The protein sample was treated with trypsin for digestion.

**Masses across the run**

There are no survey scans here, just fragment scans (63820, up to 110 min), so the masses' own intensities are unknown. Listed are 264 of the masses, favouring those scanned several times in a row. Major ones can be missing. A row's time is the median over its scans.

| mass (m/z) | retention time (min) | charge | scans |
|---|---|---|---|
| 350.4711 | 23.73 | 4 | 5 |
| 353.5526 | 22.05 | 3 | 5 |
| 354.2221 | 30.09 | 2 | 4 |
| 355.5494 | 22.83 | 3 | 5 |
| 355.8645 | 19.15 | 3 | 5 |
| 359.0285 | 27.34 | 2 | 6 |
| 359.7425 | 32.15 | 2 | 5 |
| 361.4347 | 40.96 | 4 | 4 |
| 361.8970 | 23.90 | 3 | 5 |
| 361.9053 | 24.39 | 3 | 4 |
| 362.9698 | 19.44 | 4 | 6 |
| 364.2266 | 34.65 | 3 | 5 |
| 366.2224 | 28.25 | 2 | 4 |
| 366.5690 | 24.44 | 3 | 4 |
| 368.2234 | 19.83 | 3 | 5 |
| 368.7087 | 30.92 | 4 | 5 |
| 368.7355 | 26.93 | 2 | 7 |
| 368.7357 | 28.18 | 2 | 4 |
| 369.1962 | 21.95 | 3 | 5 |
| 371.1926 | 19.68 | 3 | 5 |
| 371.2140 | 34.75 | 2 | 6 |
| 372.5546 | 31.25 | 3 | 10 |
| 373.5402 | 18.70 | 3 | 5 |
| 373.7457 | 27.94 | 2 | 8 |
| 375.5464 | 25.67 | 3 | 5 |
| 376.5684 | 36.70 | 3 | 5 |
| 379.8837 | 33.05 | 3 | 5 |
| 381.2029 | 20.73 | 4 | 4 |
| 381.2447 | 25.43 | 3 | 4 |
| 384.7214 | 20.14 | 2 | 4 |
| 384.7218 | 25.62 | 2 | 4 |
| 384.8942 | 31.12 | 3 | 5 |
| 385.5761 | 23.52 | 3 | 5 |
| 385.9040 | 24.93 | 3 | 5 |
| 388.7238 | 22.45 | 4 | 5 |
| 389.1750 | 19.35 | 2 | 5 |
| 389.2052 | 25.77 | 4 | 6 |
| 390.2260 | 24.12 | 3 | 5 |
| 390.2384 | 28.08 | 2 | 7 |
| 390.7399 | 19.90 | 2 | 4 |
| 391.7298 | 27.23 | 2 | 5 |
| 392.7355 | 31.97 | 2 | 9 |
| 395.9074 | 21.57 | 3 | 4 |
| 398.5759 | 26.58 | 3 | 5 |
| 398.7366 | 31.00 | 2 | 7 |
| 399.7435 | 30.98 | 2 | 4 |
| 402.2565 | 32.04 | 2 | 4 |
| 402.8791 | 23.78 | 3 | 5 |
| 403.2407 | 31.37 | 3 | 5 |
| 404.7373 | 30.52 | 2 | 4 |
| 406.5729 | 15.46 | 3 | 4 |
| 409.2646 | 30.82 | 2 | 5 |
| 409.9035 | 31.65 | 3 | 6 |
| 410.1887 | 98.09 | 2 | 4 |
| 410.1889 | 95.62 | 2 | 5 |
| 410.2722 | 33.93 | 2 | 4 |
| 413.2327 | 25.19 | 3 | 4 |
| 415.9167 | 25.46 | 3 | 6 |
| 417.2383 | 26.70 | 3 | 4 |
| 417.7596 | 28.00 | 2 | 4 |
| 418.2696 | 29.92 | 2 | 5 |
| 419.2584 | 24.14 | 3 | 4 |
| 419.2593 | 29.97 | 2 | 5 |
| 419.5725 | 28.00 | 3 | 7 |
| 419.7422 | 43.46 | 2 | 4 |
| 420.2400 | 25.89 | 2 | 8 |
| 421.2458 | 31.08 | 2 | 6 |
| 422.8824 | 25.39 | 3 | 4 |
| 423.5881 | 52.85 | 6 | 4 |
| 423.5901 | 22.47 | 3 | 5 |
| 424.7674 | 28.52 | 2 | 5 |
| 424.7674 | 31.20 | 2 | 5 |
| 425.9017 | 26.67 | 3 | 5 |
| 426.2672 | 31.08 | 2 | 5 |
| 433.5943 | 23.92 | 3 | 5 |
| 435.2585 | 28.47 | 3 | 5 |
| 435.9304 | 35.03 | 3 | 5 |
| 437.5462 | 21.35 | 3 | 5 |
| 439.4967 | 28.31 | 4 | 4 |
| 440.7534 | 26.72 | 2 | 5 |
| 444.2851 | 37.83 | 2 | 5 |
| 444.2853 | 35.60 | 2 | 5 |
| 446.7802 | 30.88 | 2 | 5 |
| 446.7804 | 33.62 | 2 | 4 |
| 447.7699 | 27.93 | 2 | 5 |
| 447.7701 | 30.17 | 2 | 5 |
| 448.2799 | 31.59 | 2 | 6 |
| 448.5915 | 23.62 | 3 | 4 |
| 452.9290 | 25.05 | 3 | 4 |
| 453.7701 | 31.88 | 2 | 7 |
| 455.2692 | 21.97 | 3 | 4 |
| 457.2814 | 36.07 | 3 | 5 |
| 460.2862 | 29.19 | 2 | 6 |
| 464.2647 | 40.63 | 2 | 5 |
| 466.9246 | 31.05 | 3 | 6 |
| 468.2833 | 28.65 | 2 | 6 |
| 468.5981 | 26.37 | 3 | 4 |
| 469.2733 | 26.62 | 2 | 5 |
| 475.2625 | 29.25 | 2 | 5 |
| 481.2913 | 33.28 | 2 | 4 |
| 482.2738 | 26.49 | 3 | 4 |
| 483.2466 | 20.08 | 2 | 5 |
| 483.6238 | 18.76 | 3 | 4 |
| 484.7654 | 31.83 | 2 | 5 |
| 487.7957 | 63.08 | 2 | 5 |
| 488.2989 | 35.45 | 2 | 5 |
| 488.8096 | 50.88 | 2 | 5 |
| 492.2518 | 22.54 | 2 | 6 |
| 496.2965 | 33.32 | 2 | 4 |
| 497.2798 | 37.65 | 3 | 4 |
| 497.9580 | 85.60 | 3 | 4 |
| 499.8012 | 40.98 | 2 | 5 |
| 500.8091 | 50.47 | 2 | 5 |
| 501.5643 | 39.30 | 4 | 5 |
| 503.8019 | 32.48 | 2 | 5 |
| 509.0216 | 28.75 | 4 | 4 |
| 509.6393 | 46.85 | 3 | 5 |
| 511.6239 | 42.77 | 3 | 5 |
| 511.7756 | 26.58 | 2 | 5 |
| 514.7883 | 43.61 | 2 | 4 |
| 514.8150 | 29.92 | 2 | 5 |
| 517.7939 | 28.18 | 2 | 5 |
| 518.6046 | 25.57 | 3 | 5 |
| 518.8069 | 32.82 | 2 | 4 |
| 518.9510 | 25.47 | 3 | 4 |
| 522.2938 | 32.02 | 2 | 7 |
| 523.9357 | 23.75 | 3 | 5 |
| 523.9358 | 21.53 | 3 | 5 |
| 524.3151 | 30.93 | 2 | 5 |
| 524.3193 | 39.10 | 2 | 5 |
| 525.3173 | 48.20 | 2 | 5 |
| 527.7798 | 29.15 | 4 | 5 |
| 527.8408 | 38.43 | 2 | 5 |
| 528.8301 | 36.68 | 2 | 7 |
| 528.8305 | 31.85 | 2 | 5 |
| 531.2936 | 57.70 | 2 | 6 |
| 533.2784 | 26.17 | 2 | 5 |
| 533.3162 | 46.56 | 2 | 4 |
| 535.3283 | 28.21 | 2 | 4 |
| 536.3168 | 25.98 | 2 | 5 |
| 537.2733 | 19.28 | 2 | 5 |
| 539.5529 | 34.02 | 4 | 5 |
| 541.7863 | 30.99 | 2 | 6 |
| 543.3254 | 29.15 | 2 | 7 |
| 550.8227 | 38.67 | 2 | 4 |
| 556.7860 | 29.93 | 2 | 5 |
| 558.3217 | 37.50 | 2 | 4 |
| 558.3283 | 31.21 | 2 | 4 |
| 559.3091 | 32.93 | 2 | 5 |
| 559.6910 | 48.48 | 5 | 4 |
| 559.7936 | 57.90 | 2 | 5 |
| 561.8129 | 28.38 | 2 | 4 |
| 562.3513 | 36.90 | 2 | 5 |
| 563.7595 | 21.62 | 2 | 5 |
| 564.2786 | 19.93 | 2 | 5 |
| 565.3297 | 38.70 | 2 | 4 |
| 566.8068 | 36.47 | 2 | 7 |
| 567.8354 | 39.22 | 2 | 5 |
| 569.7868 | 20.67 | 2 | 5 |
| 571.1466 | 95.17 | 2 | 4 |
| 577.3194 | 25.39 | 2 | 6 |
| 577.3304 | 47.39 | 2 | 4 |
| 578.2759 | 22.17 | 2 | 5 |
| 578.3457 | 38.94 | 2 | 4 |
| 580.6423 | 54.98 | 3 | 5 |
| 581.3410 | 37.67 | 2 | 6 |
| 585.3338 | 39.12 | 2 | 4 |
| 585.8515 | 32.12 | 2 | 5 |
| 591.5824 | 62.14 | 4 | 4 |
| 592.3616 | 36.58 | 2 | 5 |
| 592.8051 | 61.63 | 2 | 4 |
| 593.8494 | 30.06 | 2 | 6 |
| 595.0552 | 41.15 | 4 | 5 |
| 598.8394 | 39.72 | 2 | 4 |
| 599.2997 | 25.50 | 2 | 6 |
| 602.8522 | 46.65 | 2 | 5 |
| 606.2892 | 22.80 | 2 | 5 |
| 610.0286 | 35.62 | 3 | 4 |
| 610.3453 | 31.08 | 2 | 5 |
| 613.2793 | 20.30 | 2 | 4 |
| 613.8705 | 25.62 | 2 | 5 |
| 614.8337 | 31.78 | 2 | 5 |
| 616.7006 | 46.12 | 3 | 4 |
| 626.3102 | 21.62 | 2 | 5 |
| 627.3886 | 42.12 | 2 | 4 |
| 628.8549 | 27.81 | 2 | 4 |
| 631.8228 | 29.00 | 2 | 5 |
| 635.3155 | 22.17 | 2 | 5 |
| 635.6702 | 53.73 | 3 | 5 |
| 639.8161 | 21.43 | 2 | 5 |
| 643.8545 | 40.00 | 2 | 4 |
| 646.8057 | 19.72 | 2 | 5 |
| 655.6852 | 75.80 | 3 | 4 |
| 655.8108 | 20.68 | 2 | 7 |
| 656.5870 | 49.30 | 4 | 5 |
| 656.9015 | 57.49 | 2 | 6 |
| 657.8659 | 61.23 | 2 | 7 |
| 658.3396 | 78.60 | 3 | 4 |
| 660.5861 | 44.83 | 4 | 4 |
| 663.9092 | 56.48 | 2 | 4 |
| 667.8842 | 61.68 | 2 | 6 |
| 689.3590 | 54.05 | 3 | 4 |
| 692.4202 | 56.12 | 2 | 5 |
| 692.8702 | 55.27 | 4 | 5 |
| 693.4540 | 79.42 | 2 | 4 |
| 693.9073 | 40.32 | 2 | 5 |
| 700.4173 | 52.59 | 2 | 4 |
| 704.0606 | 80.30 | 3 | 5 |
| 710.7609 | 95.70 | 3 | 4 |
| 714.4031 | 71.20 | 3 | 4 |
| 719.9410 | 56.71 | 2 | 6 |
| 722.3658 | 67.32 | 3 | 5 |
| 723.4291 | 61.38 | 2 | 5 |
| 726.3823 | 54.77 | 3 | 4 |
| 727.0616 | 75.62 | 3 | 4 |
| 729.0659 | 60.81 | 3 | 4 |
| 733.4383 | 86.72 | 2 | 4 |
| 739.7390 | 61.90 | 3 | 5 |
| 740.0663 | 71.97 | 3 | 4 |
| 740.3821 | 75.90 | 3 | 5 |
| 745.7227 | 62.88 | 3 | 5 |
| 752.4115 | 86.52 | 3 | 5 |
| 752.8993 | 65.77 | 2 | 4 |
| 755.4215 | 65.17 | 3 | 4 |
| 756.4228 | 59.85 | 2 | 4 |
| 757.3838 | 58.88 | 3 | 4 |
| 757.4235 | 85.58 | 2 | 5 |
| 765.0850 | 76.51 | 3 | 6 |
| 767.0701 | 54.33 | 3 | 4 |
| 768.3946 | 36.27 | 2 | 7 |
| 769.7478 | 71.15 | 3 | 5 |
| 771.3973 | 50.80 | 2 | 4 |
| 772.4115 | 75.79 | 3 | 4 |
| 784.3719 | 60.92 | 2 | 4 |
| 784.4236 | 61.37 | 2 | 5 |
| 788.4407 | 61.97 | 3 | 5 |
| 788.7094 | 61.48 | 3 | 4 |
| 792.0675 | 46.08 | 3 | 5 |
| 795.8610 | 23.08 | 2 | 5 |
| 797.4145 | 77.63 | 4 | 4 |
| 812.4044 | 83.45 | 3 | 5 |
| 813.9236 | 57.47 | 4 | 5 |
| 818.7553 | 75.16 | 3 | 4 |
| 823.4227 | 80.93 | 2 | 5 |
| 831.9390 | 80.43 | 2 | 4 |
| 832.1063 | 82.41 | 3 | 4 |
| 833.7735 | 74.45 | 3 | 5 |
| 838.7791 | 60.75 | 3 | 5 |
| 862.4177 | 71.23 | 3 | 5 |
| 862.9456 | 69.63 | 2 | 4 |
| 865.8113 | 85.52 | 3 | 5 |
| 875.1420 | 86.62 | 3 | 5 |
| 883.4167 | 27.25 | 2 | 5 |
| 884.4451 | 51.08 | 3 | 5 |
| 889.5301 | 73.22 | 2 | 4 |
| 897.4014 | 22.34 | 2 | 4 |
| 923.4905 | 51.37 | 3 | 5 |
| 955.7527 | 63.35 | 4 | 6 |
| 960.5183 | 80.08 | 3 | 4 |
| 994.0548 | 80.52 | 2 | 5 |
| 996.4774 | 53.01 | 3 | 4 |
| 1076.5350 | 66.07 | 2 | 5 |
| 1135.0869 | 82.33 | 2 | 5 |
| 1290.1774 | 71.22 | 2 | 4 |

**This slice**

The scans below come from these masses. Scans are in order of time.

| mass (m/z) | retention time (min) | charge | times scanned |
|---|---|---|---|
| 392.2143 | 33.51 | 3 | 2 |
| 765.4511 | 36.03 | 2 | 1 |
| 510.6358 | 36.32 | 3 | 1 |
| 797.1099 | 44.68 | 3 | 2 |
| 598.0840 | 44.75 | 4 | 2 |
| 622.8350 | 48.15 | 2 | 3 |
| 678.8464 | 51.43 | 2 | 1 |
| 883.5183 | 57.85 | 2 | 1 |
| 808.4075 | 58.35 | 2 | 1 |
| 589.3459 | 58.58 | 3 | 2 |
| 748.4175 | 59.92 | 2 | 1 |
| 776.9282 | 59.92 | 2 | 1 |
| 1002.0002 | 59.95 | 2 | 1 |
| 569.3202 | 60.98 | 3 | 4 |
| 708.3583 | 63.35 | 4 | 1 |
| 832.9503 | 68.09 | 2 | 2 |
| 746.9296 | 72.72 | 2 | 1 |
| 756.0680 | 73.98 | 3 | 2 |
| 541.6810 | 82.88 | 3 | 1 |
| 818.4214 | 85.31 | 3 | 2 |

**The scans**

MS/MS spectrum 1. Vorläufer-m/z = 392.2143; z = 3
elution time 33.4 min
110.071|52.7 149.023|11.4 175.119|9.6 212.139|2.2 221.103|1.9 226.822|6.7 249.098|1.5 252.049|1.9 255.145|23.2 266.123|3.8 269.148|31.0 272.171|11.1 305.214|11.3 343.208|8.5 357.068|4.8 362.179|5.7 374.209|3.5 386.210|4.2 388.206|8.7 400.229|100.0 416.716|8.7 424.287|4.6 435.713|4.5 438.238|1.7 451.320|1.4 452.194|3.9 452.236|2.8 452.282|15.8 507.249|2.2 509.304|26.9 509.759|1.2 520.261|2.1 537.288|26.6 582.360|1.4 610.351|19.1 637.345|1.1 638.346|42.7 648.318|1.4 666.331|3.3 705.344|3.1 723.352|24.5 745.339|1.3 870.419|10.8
Matched peaks: 175.119 is y1 +R | 272.171 is y2 +P | 343.208 is y3 +A | 400.229 is y4 +G | 537.288 is y5 +H | 269.148 is y5(2+) | 666.331 is y6 +E | 723.352 is y7 +G | 362.179 is y7(2+) | 452.282 is b1 +[TMTpro]-F | 509.304 is b2 +G | 638.346 is b3 +E | 388.206 is b4(2+) +H | 416.716 is b5(2+) +G | 452.236 is b6(2+) +A | 255.145 is y2-17 | 520.261 is y5-17 | 648.318 is y6-18 | 705.344 is y7-18 | 424.287 is a1 | 610.351 is a3 | 386.210 is precursor-18(3+) | 266.123 is int. HGA | 110.071 is immonium H | 305.214 is whole tag
Interpretation: [TMTpro]-FGEHGAPR (99%)

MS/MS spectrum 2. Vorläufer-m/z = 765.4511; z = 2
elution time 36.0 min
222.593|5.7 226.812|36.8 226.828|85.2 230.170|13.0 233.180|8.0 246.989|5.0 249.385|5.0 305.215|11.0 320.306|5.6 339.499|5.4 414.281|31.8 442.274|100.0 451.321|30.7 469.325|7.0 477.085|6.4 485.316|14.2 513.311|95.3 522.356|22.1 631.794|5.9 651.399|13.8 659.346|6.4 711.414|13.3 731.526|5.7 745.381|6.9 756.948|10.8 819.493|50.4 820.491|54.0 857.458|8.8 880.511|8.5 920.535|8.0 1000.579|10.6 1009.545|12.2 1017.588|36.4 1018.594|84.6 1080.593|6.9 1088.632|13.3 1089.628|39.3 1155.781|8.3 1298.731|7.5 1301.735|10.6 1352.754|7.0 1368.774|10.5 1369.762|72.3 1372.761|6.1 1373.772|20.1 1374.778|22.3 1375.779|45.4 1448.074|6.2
Matched peaks: 451.321 is y1 +K[TMTpro] | 522.356 is y2 +A | 651.399 is y3 +E | 819.493 is y5 +PA | 920.535 is y6 +T | 1017.588 is y7 +P | 1088.632 is y8 +A | 442.274 is b1 +[TMTpro]-H | 513.311 is b2 +A | 711.414 is b4 +PT | 1000.579 is y7-17 | 414.281 is a1 | 485.316 is a2 | 756.948 is precursor-17(2+) | 305.215 is whole tag
Interpretation: [TMTpro]-HAPTPAEAK[TMTpro] (99%)

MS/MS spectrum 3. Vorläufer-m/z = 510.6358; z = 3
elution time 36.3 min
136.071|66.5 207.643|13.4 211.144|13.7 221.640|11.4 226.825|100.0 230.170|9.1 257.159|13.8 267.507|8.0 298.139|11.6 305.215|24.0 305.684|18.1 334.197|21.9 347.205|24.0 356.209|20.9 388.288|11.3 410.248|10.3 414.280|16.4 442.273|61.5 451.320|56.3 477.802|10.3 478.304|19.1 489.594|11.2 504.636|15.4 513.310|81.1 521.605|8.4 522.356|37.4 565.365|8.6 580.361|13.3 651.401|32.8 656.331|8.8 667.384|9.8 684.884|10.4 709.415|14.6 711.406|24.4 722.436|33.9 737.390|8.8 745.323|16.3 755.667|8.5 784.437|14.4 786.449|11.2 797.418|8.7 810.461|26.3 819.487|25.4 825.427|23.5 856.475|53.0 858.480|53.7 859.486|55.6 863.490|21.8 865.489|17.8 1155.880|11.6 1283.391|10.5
The same neutral mass as scan 2, in a different charge state and at about the same time. Recurring here: scan 2's b1, b2, b4, y1, y2, y3 and y5.
Matched peaks: 451.320 is y1 +K[TMTpro] | 522.356 is y2 +A | 651.401 is y3 +E | 722.436 is y4 +A | 819.487 is y5 +P | 410.248 is y5(2+) | 442.273 is b1 +[TMTpro]-H | 221.640 is b1(2+) | 513.310 is b2 +A | 257.159 is b2(2+) | 305.684 is b3(2+) +P | 711.406 is b4 +T | 356.209 is b4(2+) | 347.205 is b4-18(2+) | 414.280 is a1 | 504.636 is precursor-18(3+) | 298.139 is int. PAE | 305.215 is whole tag
Interpretation: [TMTpro]-HAPTPAEAK[TMTpro] (99%)

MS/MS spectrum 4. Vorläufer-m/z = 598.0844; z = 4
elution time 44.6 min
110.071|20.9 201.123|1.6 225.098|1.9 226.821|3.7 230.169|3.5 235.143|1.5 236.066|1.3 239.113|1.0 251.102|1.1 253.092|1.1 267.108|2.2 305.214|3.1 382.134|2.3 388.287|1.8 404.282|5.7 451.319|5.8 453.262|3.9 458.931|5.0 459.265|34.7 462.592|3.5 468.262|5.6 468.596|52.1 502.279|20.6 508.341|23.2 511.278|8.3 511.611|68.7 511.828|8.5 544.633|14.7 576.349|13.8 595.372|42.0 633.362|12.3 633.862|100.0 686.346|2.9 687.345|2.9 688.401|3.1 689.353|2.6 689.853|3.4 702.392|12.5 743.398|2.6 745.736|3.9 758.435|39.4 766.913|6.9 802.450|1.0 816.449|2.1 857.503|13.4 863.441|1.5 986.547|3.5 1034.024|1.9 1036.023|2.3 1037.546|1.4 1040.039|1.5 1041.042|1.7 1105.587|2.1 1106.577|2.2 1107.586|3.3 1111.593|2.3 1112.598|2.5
Matched peaks: 451.319 is y1 +K[TMTpro] | 508.341 is y2 +G | 595.372 is y3 +S | 758.435 is y4 +Y | 857.503 is y5 +V | 986.547 is y6 +E | 404.282 is b1 +[TMTpro]-V | 511.828 is b4(2+) +EGK[TMTpro] | 576.349 is b5(2+) +E | 633.862 is b6(2+) +D | 702.392 is b7(2+) +H | 468.596 is b7(3+) | 766.913 is b8(2+) +E | 511.611 is b8(3+) | 816.449 is b9(2+) +V | 544.633 is b9(3+) | 1105.587 is y7-18 | 1106.577 is y7-17 | 225.098 is int. DH-28 | 239.113 is int. HE-28 | 251.102 is int. YS | 253.092 is int. DH | 267.108 is int. HE | 382.134 is int. EDH | 110.071 is immonium H | 305.214 is whole tag
Interpretation: [TMTpro]-VEGK[TMTpro]EDHEVYSGK[TMTpro] (99%)

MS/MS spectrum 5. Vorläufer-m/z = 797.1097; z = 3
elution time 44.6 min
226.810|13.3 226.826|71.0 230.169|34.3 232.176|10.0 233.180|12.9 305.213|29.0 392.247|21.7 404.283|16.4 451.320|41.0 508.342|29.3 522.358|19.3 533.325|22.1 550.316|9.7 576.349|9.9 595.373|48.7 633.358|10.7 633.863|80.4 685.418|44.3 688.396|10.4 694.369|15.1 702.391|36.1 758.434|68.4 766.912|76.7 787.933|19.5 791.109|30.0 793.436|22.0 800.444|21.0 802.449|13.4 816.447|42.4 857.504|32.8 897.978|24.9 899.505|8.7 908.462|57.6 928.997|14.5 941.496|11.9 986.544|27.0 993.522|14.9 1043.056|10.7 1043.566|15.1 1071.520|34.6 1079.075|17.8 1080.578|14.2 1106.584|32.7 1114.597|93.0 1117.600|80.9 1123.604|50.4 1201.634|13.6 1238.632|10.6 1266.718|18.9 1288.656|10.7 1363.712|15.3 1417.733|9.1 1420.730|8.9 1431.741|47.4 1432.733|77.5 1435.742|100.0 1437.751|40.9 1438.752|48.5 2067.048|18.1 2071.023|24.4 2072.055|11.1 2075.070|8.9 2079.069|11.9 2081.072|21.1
The same neutral mass as scan 4, in a different charge state and at about the same time. Shared peaks include that scan's b8(2+), b9(2+), y1, y2, y3, y4, y5 and y6.
Matched peaks: 451.320 is y1 +K[TMTpro] | 508.342 is y2 +G | 595.373 is y3 +S | 758.434 is y4 +Y | 857.504 is y5 +V | 986.544 is y6 +E | 1123.604 is y7 +H | 1238.632 is y8 +D | 928.997 is y11(2+) +GK[TMTpro]E | 993.522 is y12(2+) +E | 404.283 is b1 +[TMTpro]-V | 533.325 is b2 +E | 576.349 is b5(2+) +GK[TMTpro]E | 1266.718 is b6 +D | 633.863 is b6(2+) | 702.391 is b7(2+) +H | 766.912 is b8(2+) +E | 816.447 is b9(2+) +V | 897.978 is b10(2+) +Y | 941.496 is b11(2+) +S | 1106.584 is y7-17 | 791.109 is precursor-18(3+) | 305.213 is whole tag
Interpretation: [TMTpro]-VEGK[TMTpro]EDHEVYSGK[TMTpro] (99%)
Probably co-isolated: [TMTpro]-SGTGSVDYAK[TMTpro], charge 2, m/z 796.94; its peaks: 522.358 is y2 | 550.316 is b3 | 685.418 is y3 | 694.369 is b5 | 793.436 is b6 | 800.444 is y4 | 908.462 is b7 | 1043.566 is y7 | 1071.520 is b8 | 1201.634 is y9

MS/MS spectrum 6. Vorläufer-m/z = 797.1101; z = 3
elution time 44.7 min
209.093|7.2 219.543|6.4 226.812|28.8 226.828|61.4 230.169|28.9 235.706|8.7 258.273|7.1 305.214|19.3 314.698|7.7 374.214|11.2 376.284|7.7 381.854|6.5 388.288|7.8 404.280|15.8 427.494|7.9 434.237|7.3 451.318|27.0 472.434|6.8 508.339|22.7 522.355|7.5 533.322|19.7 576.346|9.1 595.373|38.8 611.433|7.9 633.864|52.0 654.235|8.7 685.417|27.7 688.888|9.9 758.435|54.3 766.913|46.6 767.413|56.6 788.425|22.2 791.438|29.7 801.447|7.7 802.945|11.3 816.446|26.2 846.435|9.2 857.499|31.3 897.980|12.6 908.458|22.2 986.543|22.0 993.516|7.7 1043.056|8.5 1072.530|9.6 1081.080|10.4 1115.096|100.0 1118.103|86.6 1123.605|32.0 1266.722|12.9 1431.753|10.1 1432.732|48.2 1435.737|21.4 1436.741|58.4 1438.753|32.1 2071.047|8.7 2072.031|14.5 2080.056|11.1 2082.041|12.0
The same neutral mass as scan 4, in a different charge state and at about the same time. The peaks in common include scan 4's b8(2+), b9(2+), y1, y2, y3, y4, y5 and y6.
Matched peaks: 451.318 is y1 +K[TMTpro] | 508.339 is y2 +G | 595.373 is y3 +S | 758.435 is y4 +Y | 857.499 is y5 +V | 986.543 is y6 +E | 1123.605 is y7 +H | 993.516 is y12(2+) | 404.280 is b1 +[TMTpro]-V | 533.322 is b2 +E | 576.346 is b5(2+) +GK[TMTpro]E | 1266.722 is b6 +D | 633.864 is b6(2+) | 766.913 is b8(2+) +HE | 816.446 is b9(2+) +V | 897.980 is b10(2+) +Y | 376.284 is a1 | 791.438 is precursor-17(3+) | 305.214 is whole tag | 767.413 is b8(2+)+i
Interpretation: [TMTpro]-VEGK[TMTpro]EDHEVYSGK[TMTpro] (99%)

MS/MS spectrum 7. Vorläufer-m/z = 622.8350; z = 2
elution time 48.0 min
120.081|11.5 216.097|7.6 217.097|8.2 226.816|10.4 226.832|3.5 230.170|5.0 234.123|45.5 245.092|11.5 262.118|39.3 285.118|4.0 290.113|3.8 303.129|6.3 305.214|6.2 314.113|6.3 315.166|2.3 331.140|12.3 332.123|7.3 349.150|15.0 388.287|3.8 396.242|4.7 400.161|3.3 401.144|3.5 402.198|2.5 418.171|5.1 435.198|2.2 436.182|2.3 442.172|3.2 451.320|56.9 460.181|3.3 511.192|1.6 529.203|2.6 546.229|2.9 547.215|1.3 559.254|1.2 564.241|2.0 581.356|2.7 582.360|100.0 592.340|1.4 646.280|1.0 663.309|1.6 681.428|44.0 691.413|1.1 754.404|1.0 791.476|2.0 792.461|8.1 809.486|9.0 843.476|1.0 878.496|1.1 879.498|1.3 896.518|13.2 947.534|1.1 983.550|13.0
Matched peaks: 451.320 is y1 +K[TMTpro] | 582.360 is y2 +M | 681.428 is y3 +V | 809.486 is y4 +Q | 896.518 is y5 +S | 983.550 is y6 +S | 262.118 is b2 +NF | 349.150 is b3 +S | 436.182 is b4 +S | 564.241 is b5 +Q | 663.309 is b6 +V | 791.476 is y4-18 | 792.461 is y4-17 | 879.498 is y5-17 | 245.092 is b2-17 | 331.140 is b3-18 | 332.123 is b3-17 | 418.171 is b4-18 | 546.229 is b5-18 | 547.215 is b5-17 | 646.280 is b6-17 | 234.123 is a2 | 216.097 is int. SQ | 285.118 is int. SSQ-18 | 303.129 is int. SSQ | 315.166 is int. SQV | 402.198 is int. SSQV | 120.081 is immonium F | 305.214 is whole tag
Interpretation: NFSSQVMK[TMTpro] (99%)

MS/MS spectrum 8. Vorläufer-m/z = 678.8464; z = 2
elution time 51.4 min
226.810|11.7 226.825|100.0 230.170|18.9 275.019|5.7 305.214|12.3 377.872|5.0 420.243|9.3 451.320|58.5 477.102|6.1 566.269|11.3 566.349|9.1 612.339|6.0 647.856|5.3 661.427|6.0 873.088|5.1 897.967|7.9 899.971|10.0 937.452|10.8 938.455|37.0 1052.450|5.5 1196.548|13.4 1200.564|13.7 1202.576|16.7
Matched peaks: none
Interpretation: no peptide assigned

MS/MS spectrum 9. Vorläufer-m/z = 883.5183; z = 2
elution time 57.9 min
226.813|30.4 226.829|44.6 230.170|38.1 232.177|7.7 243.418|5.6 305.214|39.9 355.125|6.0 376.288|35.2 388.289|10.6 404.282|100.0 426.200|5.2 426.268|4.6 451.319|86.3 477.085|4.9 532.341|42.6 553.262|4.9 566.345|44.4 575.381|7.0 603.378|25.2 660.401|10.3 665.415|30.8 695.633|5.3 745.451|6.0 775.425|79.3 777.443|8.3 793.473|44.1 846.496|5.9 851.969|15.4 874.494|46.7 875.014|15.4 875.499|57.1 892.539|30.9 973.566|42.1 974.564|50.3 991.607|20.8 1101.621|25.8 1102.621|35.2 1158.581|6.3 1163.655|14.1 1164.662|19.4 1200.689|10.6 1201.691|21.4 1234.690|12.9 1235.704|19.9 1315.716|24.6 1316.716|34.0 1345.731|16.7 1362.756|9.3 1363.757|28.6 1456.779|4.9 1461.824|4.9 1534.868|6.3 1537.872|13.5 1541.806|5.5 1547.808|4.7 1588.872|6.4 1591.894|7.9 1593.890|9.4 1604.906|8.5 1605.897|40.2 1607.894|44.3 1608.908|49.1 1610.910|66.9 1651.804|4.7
Matched peaks: 451.319 is y1 +K[TMTpro] | 566.345 is y2 +D | 665.415 is y3 +V | 793.473 is y4 +Q | 892.539 is y5 +V | 991.607 is y6 +V | 1163.655 is y8 +GD | 1234.690 is y9 +A | 1362.756 is y10 +Q | 404.282 is b1 +[TMTpro]-V | 532.341 is b2 +Q | 603.378 is b3 +A | 660.401 is b4 +G | 775.425 is b5 +D | 874.494 is b6 +V | 973.566 is b7 +V | 1101.621 is b8 +Q | 1200.689 is b9 +V | 1315.716 is b10 +D | 1345.731 is y10-17 | 376.288 is a1 | 575.381 is a3 | 846.496 is a6 | 426.268 is int. VVQV | 305.214 is whole tag | 974.564 is b7+i | 1102.621 is b8+i | 1164.662 is y8+i | 1316.716 is b10+i
Interpretation: [TMTpro]-VQAGDVVQVDK[TMTpro] (99%)

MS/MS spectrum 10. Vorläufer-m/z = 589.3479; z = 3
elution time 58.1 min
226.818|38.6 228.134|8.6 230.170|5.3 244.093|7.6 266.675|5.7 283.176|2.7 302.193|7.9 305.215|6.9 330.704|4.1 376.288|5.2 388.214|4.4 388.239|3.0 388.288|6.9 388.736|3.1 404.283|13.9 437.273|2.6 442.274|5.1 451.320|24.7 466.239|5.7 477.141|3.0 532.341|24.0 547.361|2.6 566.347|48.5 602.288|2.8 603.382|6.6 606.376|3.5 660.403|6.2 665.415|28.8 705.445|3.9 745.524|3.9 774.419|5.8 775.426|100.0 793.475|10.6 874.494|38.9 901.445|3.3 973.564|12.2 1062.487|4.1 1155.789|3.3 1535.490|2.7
The same neutral mass as scan 9, in a different charge state and at about the same time. The peaks in common include scan 9's b4, b5, b6, b7, y1, y2, y3 and y4.
Matched peaks: 451.320 is y1 +K[TMTpro] | 566.347 is y2 +D | 665.415 is y3 +V | 793.475 is y4 +Q | 404.283 is b1 +[TMTpro]-V | 532.341 is b2 +Q | 603.382 is b3 +A | 660.403 is b4 +G | 775.426 is b5 +D | 874.494 is b6 +V | 973.564 is b7 +V | 388.239 is y4-18(2+) | 376.288 is a1 | 228.134 is int. VQ | 244.093 is int. AGD | 305.215 is whole tag
Interpretation: [TMTpro]-VQAGDVVQVDK[TMTpro] (99%)

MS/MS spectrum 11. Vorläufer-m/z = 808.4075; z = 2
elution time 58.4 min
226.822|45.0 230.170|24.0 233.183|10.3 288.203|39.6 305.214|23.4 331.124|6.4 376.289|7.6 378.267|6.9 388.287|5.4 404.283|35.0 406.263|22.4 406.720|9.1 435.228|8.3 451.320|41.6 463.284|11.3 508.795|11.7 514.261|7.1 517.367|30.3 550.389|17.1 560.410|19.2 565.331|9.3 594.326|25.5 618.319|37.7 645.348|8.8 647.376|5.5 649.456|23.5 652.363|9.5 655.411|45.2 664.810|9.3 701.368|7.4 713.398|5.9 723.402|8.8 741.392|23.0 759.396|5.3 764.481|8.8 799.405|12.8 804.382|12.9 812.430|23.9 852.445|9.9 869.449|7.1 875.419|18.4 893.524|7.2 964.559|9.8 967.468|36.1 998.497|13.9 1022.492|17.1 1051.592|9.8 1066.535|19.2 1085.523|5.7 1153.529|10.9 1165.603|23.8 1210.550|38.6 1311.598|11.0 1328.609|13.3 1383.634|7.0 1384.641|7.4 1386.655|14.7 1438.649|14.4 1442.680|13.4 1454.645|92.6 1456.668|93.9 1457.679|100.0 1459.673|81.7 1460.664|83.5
Matched peaks: 288.203 is y2 +LR | 618.319 is y5 +SNE | 804.382 is y7 +GE | 875.419 is y8 +A | 1022.492 is y9 +F | 1153.529 is y10 +M | 1210.550 is y11 +G | 406.263 is b1 +[TMTpro]-T | 463.284 is b2 +G | 594.326 is b3 +M | 741.392 is b4 +F | 812.430 is b5 +A | 869.449 is b6 +G | 998.497 is b7 +E | 1085.523 is b8 +S | 1328.609 is b10 +NE | 514.261 is y4-17 | 378.267 is a1 | 713.398 is a4 | 799.405 is precursor-18(2+) | 331.124 is int. ESN | 305.214 is whole tag
Interpretation: [TMTpro]-TGMFAGESNELR (99%)

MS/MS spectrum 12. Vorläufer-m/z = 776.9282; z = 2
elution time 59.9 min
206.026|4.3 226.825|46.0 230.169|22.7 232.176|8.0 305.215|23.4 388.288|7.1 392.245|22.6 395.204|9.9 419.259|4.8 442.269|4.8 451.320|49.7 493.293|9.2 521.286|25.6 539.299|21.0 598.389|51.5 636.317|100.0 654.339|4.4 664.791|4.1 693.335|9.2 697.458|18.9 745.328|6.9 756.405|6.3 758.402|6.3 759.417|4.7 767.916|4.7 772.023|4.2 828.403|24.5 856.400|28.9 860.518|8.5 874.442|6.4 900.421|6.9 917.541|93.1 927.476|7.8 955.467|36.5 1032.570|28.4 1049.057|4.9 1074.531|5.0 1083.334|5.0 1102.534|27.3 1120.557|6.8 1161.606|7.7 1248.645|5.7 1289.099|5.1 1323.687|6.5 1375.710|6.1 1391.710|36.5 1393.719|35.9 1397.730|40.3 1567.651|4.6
Matched peaks: 451.320 is y1 +K[TMTpro] | 598.389 is y2 +F | 697.458 is y3 +V | 860.518 is y4 +Y | 917.541 is y5 +G | 1032.570 is y6 +N[Deamidated] | 1161.606 is y7 +E | 392.245 is b1 +[TMTpro]-S | 521.286 is b2 +E | 636.317 is b3 +N[Deamidated] | 693.335 is b4 +G | 856.400 is b5 +Y | 955.467 is b6 +V | 1102.534 is b7 +F | 493.293 is a2 | 828.403 is a5 | 927.476 is a6 | 767.916 is precursor-18(2+) | 305.215 is whole tag
Interpretation: [TMTpro]-SEN[Deamidated]GYVFK[TMTpro] (99%)

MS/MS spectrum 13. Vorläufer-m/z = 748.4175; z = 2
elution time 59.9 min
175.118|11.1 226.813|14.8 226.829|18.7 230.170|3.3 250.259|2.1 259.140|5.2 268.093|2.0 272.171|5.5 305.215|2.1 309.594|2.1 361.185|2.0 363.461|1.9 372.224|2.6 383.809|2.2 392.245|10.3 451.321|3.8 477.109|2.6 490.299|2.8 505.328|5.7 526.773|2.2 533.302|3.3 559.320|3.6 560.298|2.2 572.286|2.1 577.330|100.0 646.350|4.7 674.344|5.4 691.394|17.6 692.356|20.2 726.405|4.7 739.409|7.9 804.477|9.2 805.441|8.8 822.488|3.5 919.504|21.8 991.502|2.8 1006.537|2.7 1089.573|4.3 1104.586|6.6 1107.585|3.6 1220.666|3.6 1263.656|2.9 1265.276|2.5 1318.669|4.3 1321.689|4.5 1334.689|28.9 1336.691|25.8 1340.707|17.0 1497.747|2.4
Matched peaks: 175.118 is y1 +R | 490.299 is y4 +TLT | 577.330 is y5 +S | 692.356 is y6 +N[Deamidated] | 805.441 is y7 +L | 991.502 is y9 +GE | 1104.586 is y10 +L | 392.245 is b1 +[TMTpro]-S | 505.328 is b2 +L | 691.394 is b4 +GE | 804.477 is b5 +L | 919.504 is b6 +N[Deamidated] | 1006.537 is b7 +S | 1107.585 is b8 +T | 1220.666 is b9 +L | 259.140 is y2-17 | 372.224 is y3-17 | 559.320 is y5-18 | 560.298 is y5-17 | 674.344 is y6-18 | 1089.573 is b8-18 | 739.409 is precursor-18(2+) | 305.215 is whole tag
Interpretation: [TMTpro]-SLGELN[Deamidated]STLTR (99%)

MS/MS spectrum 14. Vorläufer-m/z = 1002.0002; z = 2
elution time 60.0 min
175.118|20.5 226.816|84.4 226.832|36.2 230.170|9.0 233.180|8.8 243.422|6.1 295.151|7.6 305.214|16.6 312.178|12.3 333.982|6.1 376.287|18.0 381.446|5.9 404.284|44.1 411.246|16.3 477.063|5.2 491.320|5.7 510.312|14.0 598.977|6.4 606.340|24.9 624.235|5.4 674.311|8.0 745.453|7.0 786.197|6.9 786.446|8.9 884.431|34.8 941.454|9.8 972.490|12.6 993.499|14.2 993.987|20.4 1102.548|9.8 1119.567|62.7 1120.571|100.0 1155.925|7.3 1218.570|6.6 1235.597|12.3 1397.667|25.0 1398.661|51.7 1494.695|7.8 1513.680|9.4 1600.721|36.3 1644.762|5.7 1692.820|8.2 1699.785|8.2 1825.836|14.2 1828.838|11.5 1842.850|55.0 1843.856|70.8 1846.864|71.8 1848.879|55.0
Matched peaks: 175.118 is y1 +R | 312.178 is y2 +H | 411.246 is y3 +V | 510.312 is y4 +V | 1119.567 is y9 | 1397.667 is y11 +YD | 404.284 is b1 +[TMTpro]-V | 491.320 is b2 +S | 606.340 is b3 +D | 884.431 is b5 +YD | 941.454 is b6 +G | 1218.570 is b8 +YN | 295.151 is y2-17 | 1102.548 is y9-17 | 1494.695 is y12-18 | 376.287 is a1 | 993.499 is precursor-17(2+) | 305.214 is whole tag
Interpretation: [TMTpro]-VSDYDGYNQFVVHR (99%)

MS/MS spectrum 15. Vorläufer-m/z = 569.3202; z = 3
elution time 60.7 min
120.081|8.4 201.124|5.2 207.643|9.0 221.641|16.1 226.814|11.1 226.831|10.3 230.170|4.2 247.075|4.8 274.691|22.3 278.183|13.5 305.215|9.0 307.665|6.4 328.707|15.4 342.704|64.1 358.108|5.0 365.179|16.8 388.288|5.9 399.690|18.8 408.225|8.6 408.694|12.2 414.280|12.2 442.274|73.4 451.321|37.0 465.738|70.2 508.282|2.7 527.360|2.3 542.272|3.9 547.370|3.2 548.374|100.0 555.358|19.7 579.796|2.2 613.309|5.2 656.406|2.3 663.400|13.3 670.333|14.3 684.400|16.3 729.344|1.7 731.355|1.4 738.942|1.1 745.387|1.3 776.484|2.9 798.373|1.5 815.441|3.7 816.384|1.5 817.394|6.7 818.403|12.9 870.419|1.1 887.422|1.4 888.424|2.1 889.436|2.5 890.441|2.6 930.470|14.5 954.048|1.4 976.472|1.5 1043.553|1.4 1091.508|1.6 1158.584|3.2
Matched peaks: 451.321 is y1 +K[TMTpro] | 548.374 is y2 +P | 274.691 is y2(2+) | 663.400 is y3 +D | 776.484 is y4 +I | 442.274 is b1 +[TMTpro]-H | 221.641 is b1(2+) | 555.358 is b2 +L | 278.183 is b2(2+) | 684.400 is b3 +E | 342.704 is b3(2+) | 815.441 is b4 +M | 408.225 is b4(2+) | 930.470 is b5 +D | 465.738 is b5(2+) | 1043.553 is b6 +I | 1158.584 is b7 +D | 579.796 is b7(2+) | 414.280 is a1 | 527.360 is a2 | 656.406 is a3 | 247.075 is int. MD | 305.215 is whole tag
Interpretation: [TMTpro]-HLEMDIDPK[TMTpro] (99%)
Probably co-isolated: [TMTpro]-HGDDSAFGAYFGR, charge 3, m/z 568.61; its peaks: 542.272 is y4 | 613.309 is y5 | 670.333 is y6 | 816.384 is b5 | 887.422 is b6 | 1091.508 is b8

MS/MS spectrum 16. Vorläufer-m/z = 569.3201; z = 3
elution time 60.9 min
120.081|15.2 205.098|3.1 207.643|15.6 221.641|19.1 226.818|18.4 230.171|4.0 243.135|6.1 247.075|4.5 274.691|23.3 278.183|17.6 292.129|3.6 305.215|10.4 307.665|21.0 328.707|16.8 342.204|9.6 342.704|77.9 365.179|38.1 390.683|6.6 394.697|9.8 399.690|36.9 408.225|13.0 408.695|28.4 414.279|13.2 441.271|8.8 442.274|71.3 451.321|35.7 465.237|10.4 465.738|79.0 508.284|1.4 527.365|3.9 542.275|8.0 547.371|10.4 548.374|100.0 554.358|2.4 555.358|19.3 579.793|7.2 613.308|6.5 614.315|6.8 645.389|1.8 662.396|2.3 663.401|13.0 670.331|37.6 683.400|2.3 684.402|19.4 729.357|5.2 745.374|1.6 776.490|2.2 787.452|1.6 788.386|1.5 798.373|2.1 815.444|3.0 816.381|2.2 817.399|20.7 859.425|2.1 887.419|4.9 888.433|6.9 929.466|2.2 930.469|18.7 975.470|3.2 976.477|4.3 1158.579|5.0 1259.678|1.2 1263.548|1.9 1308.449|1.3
The same precursor as scan 15 and at about the same time. Recurring here: scan 15's b5(2+), b7, b7(2+), y1, y2, y2(2+), y3 and y4.
Matched peaks: 451.321 is y1 +K[TMTpro] | 548.374 is y2 +P | 274.691 is y2(2+) | 663.401 is y3 +D | 776.490 is y4 +I | 442.274 is b1 +[TMTpro]-H | 221.641 is b1(2+) | 555.358 is b2 +L | 278.183 is b2(2+) | 684.402 is b3 +E | 342.704 is b3(2+) | 815.444 is b4 +M | 408.225 is b4(2+) | 930.469 is b5 +D | 465.738 is b5(2+) | 1158.579 is b7 +ID | 579.793 is b7(2+) | 645.389 is y3-18 | 414.279 is a1 | 527.365 is a2 | 787.452 is a4 | 243.135 is int. LE | 247.075 is int. MD | 305.215 is whole tag
Interpretation: [TMTpro]-HLEMDIDPK[TMTpro] (99%)
Probably co-isolated: [TMTpro]-HGDDSAFGAYFGR, charge 3, m/z 568.61; its peaks: 542.275 is y4 | 613.308 is y5 | 670.331 is y6 | 816.381 is b5 | 817.399 is y7 | 887.419 is b6 | 888.433 is y8 | 975.470 is y9

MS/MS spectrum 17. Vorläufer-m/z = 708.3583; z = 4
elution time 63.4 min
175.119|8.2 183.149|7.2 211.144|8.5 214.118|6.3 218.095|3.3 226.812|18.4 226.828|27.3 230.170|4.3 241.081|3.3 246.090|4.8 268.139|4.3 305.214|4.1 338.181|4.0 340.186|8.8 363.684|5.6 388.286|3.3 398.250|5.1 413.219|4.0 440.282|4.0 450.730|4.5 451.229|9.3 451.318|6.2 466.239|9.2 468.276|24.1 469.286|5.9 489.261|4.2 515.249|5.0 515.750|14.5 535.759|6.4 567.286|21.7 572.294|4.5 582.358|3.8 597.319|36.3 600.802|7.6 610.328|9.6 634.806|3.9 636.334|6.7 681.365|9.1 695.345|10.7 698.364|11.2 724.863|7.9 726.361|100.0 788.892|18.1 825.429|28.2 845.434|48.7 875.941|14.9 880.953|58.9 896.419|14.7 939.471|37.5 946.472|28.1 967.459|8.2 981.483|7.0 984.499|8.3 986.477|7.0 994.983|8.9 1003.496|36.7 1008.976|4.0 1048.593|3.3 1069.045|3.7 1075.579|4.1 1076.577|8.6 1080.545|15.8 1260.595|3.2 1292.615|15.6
Matched peaks: 175.119 is y1 +R | 338.181 is y2 +Y | 466.239 is y3 +Q | 567.286 is y4 +T | 695.345 is y5 +Q | 896.419 is y7 +SN | 967.459 is y8 +A | 1080.545 is y9 +I | 1292.615 is y11 +PD | 724.863 is y12(2+) +R | 788.892 is y13(2+) +Q | 845.434 is y14(2+) +L | 880.953 is y15(2+) +A | 946.472 is y16(2+) +M | 1003.496 is y17(2+) +N | 468.276 is b1 +[TMTpro]-Y | 597.319 is b2 +E | 726.361 is b3 +E | 825.429 is b4 +V | 939.471 is b5 +N | 875.941 is b12(2+) | 994.983 is y17-17(2+) | 440.282 is a1 | 698.364 is a3 | 214.118 is int. VN | 218.095 is int. NM-28 | 246.090 is int. NM | 398.250 is int. LQR | 469.286 is int. ALQR | 305.214 is whole tag
Interpretation: [TMTpro]-YEEVNMALQRPDIASNQTQYR (99%)

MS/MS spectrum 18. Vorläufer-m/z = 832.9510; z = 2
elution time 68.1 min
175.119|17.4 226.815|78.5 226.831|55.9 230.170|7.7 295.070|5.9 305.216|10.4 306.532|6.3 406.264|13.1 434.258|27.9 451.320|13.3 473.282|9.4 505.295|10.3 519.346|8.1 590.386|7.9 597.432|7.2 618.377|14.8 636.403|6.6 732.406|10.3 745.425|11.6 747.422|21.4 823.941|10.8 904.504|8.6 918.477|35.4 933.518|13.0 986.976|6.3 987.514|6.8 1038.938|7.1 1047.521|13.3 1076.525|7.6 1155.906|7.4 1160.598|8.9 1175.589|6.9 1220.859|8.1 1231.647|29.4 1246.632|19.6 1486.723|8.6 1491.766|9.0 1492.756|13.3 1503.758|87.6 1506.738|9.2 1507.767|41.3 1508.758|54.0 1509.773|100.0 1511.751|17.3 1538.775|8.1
Matched peaks: 175.119 is y1 +R | 473.282 is y5 | 732.406 is y8 +GTT | 918.477 is y9 +W | 1047.521 is y10 +E | 1160.598 is y11 +L | 1231.647 is y12 +A | 434.258 is b1 +[TMTpro]-E | 505.295 is b2 +A | 618.377 is b3 +L | 747.422 is b4 +E | 406.264 is a1 | 590.386 is a3 | 823.941 is precursor-18(2+) | 305.216 is whole tag
Interpretation: [TMTpro]-EALEWGTTGAGLR (99%)

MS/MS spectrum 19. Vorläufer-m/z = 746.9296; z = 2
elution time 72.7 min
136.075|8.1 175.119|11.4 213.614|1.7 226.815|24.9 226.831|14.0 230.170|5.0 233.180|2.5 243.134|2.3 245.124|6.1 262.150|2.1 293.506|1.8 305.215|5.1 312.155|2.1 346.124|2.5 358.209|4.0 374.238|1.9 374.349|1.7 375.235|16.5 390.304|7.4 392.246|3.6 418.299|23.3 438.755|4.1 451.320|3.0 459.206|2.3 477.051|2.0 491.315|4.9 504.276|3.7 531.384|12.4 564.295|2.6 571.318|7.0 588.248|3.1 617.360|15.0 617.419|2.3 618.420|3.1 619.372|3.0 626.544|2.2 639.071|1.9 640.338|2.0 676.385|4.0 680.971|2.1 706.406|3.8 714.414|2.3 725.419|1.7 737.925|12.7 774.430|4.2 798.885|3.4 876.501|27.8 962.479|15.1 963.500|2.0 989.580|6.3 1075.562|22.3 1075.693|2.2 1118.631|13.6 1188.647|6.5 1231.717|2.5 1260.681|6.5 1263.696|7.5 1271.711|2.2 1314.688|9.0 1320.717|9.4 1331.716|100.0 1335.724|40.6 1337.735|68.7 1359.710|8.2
Matched peaks: 175.119 is y1 +R | 262.150 is y2 +S | 375.235 is y3 +L | 504.276 is y4 +E | 617.360 is y5 +I | 962.479 is y8 +SEE | 1075.562 is y9 +I | 418.299 is b1 +[TMTpro]-L | 531.384 is b2 +I | 618.420 is b3 +S | 876.501 is b5 +EE | 989.580 is b6 +I | 1118.631 is b7 +E | 1231.717 is b8 +L | 245.124 is y2-17 | 358.209 is y3-17 | 390.304 is a1 | 737.925 is precursor-18(2+) | 346.124 is int. SEE | 459.206 is int. ISEE | 305.215 is whole tag
Interpretation: [TMTpro]-LISEEIELSR (99%)

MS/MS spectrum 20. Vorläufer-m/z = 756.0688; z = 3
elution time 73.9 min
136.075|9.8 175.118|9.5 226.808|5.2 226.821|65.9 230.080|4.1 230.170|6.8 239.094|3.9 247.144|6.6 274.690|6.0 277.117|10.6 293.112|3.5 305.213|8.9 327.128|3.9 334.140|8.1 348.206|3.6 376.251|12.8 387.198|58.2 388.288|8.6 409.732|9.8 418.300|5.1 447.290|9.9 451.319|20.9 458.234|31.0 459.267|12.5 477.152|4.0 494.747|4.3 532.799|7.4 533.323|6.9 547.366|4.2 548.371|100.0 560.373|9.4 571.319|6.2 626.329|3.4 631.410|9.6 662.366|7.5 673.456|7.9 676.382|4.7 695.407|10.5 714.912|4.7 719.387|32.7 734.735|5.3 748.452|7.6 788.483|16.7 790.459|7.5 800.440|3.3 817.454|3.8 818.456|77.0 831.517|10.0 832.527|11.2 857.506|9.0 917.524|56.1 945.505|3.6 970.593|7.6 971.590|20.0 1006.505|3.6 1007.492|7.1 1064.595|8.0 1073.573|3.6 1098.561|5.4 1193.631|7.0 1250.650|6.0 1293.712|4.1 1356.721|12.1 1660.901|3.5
Matched peaks: 451.319 is y1 +K[TMTpro] | 548.371 is y2 +P | 274.690 is y2(2+) | 695.407 is y3 +M[Oxidation] | 348.206 is y3(2+) | 945.505 is y5 +SY | 1073.573 is y7 +GA | 418.300 is b1 +[TMTpro]-I | 533.323 is b2 +D | 662.366 is b3 +E | 719.387 is b4 +G | 818.456 is b5 +V | 917.524 is b6 +V | 1064.595 is b7 +F | 1193.631 is b8 +E | 1250.650 is b9 +G | 631.410 is y3-64 | 800.440 is b5-18 | 790.459 is a5 | 734.735 is precursor-64(3+) | 247.144 is int. VF | 277.117 is int. FE | 334.140 is int. FEG | 136.075 is immonium Y | 305.213 is whole tag
Interpretation: [TMTpro]-IDEGVVFEGASYM[Oxidation]PK[TMTpro] (99%)

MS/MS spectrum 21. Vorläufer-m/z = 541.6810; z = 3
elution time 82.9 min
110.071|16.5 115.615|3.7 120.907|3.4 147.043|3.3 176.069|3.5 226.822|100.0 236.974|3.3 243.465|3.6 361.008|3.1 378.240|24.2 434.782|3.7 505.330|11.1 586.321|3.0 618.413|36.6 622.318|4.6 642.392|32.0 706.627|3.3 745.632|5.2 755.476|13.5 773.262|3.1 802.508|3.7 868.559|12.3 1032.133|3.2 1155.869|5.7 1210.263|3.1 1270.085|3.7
Matched peaks: 642.392 is y6 | 505.330 is b2 +[TMTpro]-TV | 618.413 is b3 +L | 755.476 is b4 +H | 378.240 is b4(2+) | 868.559 is b5 +L | 434.782 is b5(2+) | 110.071 is immonium H
Interpretation: [TMTpro]-TVLHLIPSGILR (90%)

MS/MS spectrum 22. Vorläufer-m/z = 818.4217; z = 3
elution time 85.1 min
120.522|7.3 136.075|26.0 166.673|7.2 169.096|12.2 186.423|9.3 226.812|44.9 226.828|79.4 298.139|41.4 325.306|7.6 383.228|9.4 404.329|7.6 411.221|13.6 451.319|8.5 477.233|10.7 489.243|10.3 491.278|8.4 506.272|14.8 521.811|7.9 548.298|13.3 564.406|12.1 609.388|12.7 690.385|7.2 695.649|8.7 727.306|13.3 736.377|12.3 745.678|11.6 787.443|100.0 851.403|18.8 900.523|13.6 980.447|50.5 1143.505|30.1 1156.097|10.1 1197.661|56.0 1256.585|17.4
Matched peaks: 506.272 is y4 | 690.385 is y6 +AL | 787.443 is y7 +P | 900.523 is y8 +I | 1197.661 is y11 +PAE | 491.278 is b2 +[TMTpro]-GE | 548.298 is b3 +G | 736.377 is b5 +TS | 851.403 is b6 +N[Deamidated] | 980.447 is b7 +E | 1143.505 is b8 +Y | 1256.585 is b9 +L | 489.243 is y4-17 | 169.096 is int. PA | 298.139 is int. PAE | 411.221 is int. LPAE | 136.075 is immonium Y
Interpretation: [TMTpro]-GEGTSN[Deamidated]EYLPAEIPALPSFR (99%)

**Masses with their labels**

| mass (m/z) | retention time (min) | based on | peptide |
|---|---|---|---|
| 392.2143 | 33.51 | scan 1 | [TMTpro]-FGEHGAPR |
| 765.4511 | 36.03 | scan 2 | [TMTpro]-HAPTPAEAK[TMTpro] |
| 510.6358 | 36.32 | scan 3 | [TMTpro]-HAPTPAEAK[TMTpro] |
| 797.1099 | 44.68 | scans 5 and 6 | [TMTpro]-VEGK[TMTpro]EDHEVYSGK[TMTpro] |
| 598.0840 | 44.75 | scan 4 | [TMTpro]-VEGK[TMTpro]EDHEVYSGK[TMTpro] |
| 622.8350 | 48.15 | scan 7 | NFSSQVMK[TMTpro] |
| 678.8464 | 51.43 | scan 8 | unassigned |
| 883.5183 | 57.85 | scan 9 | [TMTpro]-VQAGDVVQVDK[TMTpro] |
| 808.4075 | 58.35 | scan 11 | [TMTpro]-TGMFAGESNELR |
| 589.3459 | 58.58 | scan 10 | [TMTpro]-VQAGDVVQVDK[TMTpro] |
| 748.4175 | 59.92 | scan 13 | [TMTpro]-SLGELN[Deamidated]STLTR |
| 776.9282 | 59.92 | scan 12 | [TMTpro]-SEN[Deamidated]GYVFK[TMTpro] |
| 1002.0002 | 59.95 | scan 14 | [TMTpro]-VSDYDGYNQFVVHR |
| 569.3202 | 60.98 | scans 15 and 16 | [TMTpro]-HLEMDIDPK[TMTpro] |
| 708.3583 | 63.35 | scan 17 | [TMTpro]-YEEVNMALQRPDIASNQTQYR |
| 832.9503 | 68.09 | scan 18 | [TMTpro]-EALEWGTTGAGLR |
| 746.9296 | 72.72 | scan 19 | [TMTpro]-LISEEIELSR |
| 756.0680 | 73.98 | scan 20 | [TMTpro]-IDEGVVFEGASYM[Oxidation]PK[TMTpro] |
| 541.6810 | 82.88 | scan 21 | [TMTpro]-TVLHLIPSGILR |
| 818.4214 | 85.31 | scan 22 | [TMTpro]-GEGTSN[Deamidated]EYLPAEIPALPSFR |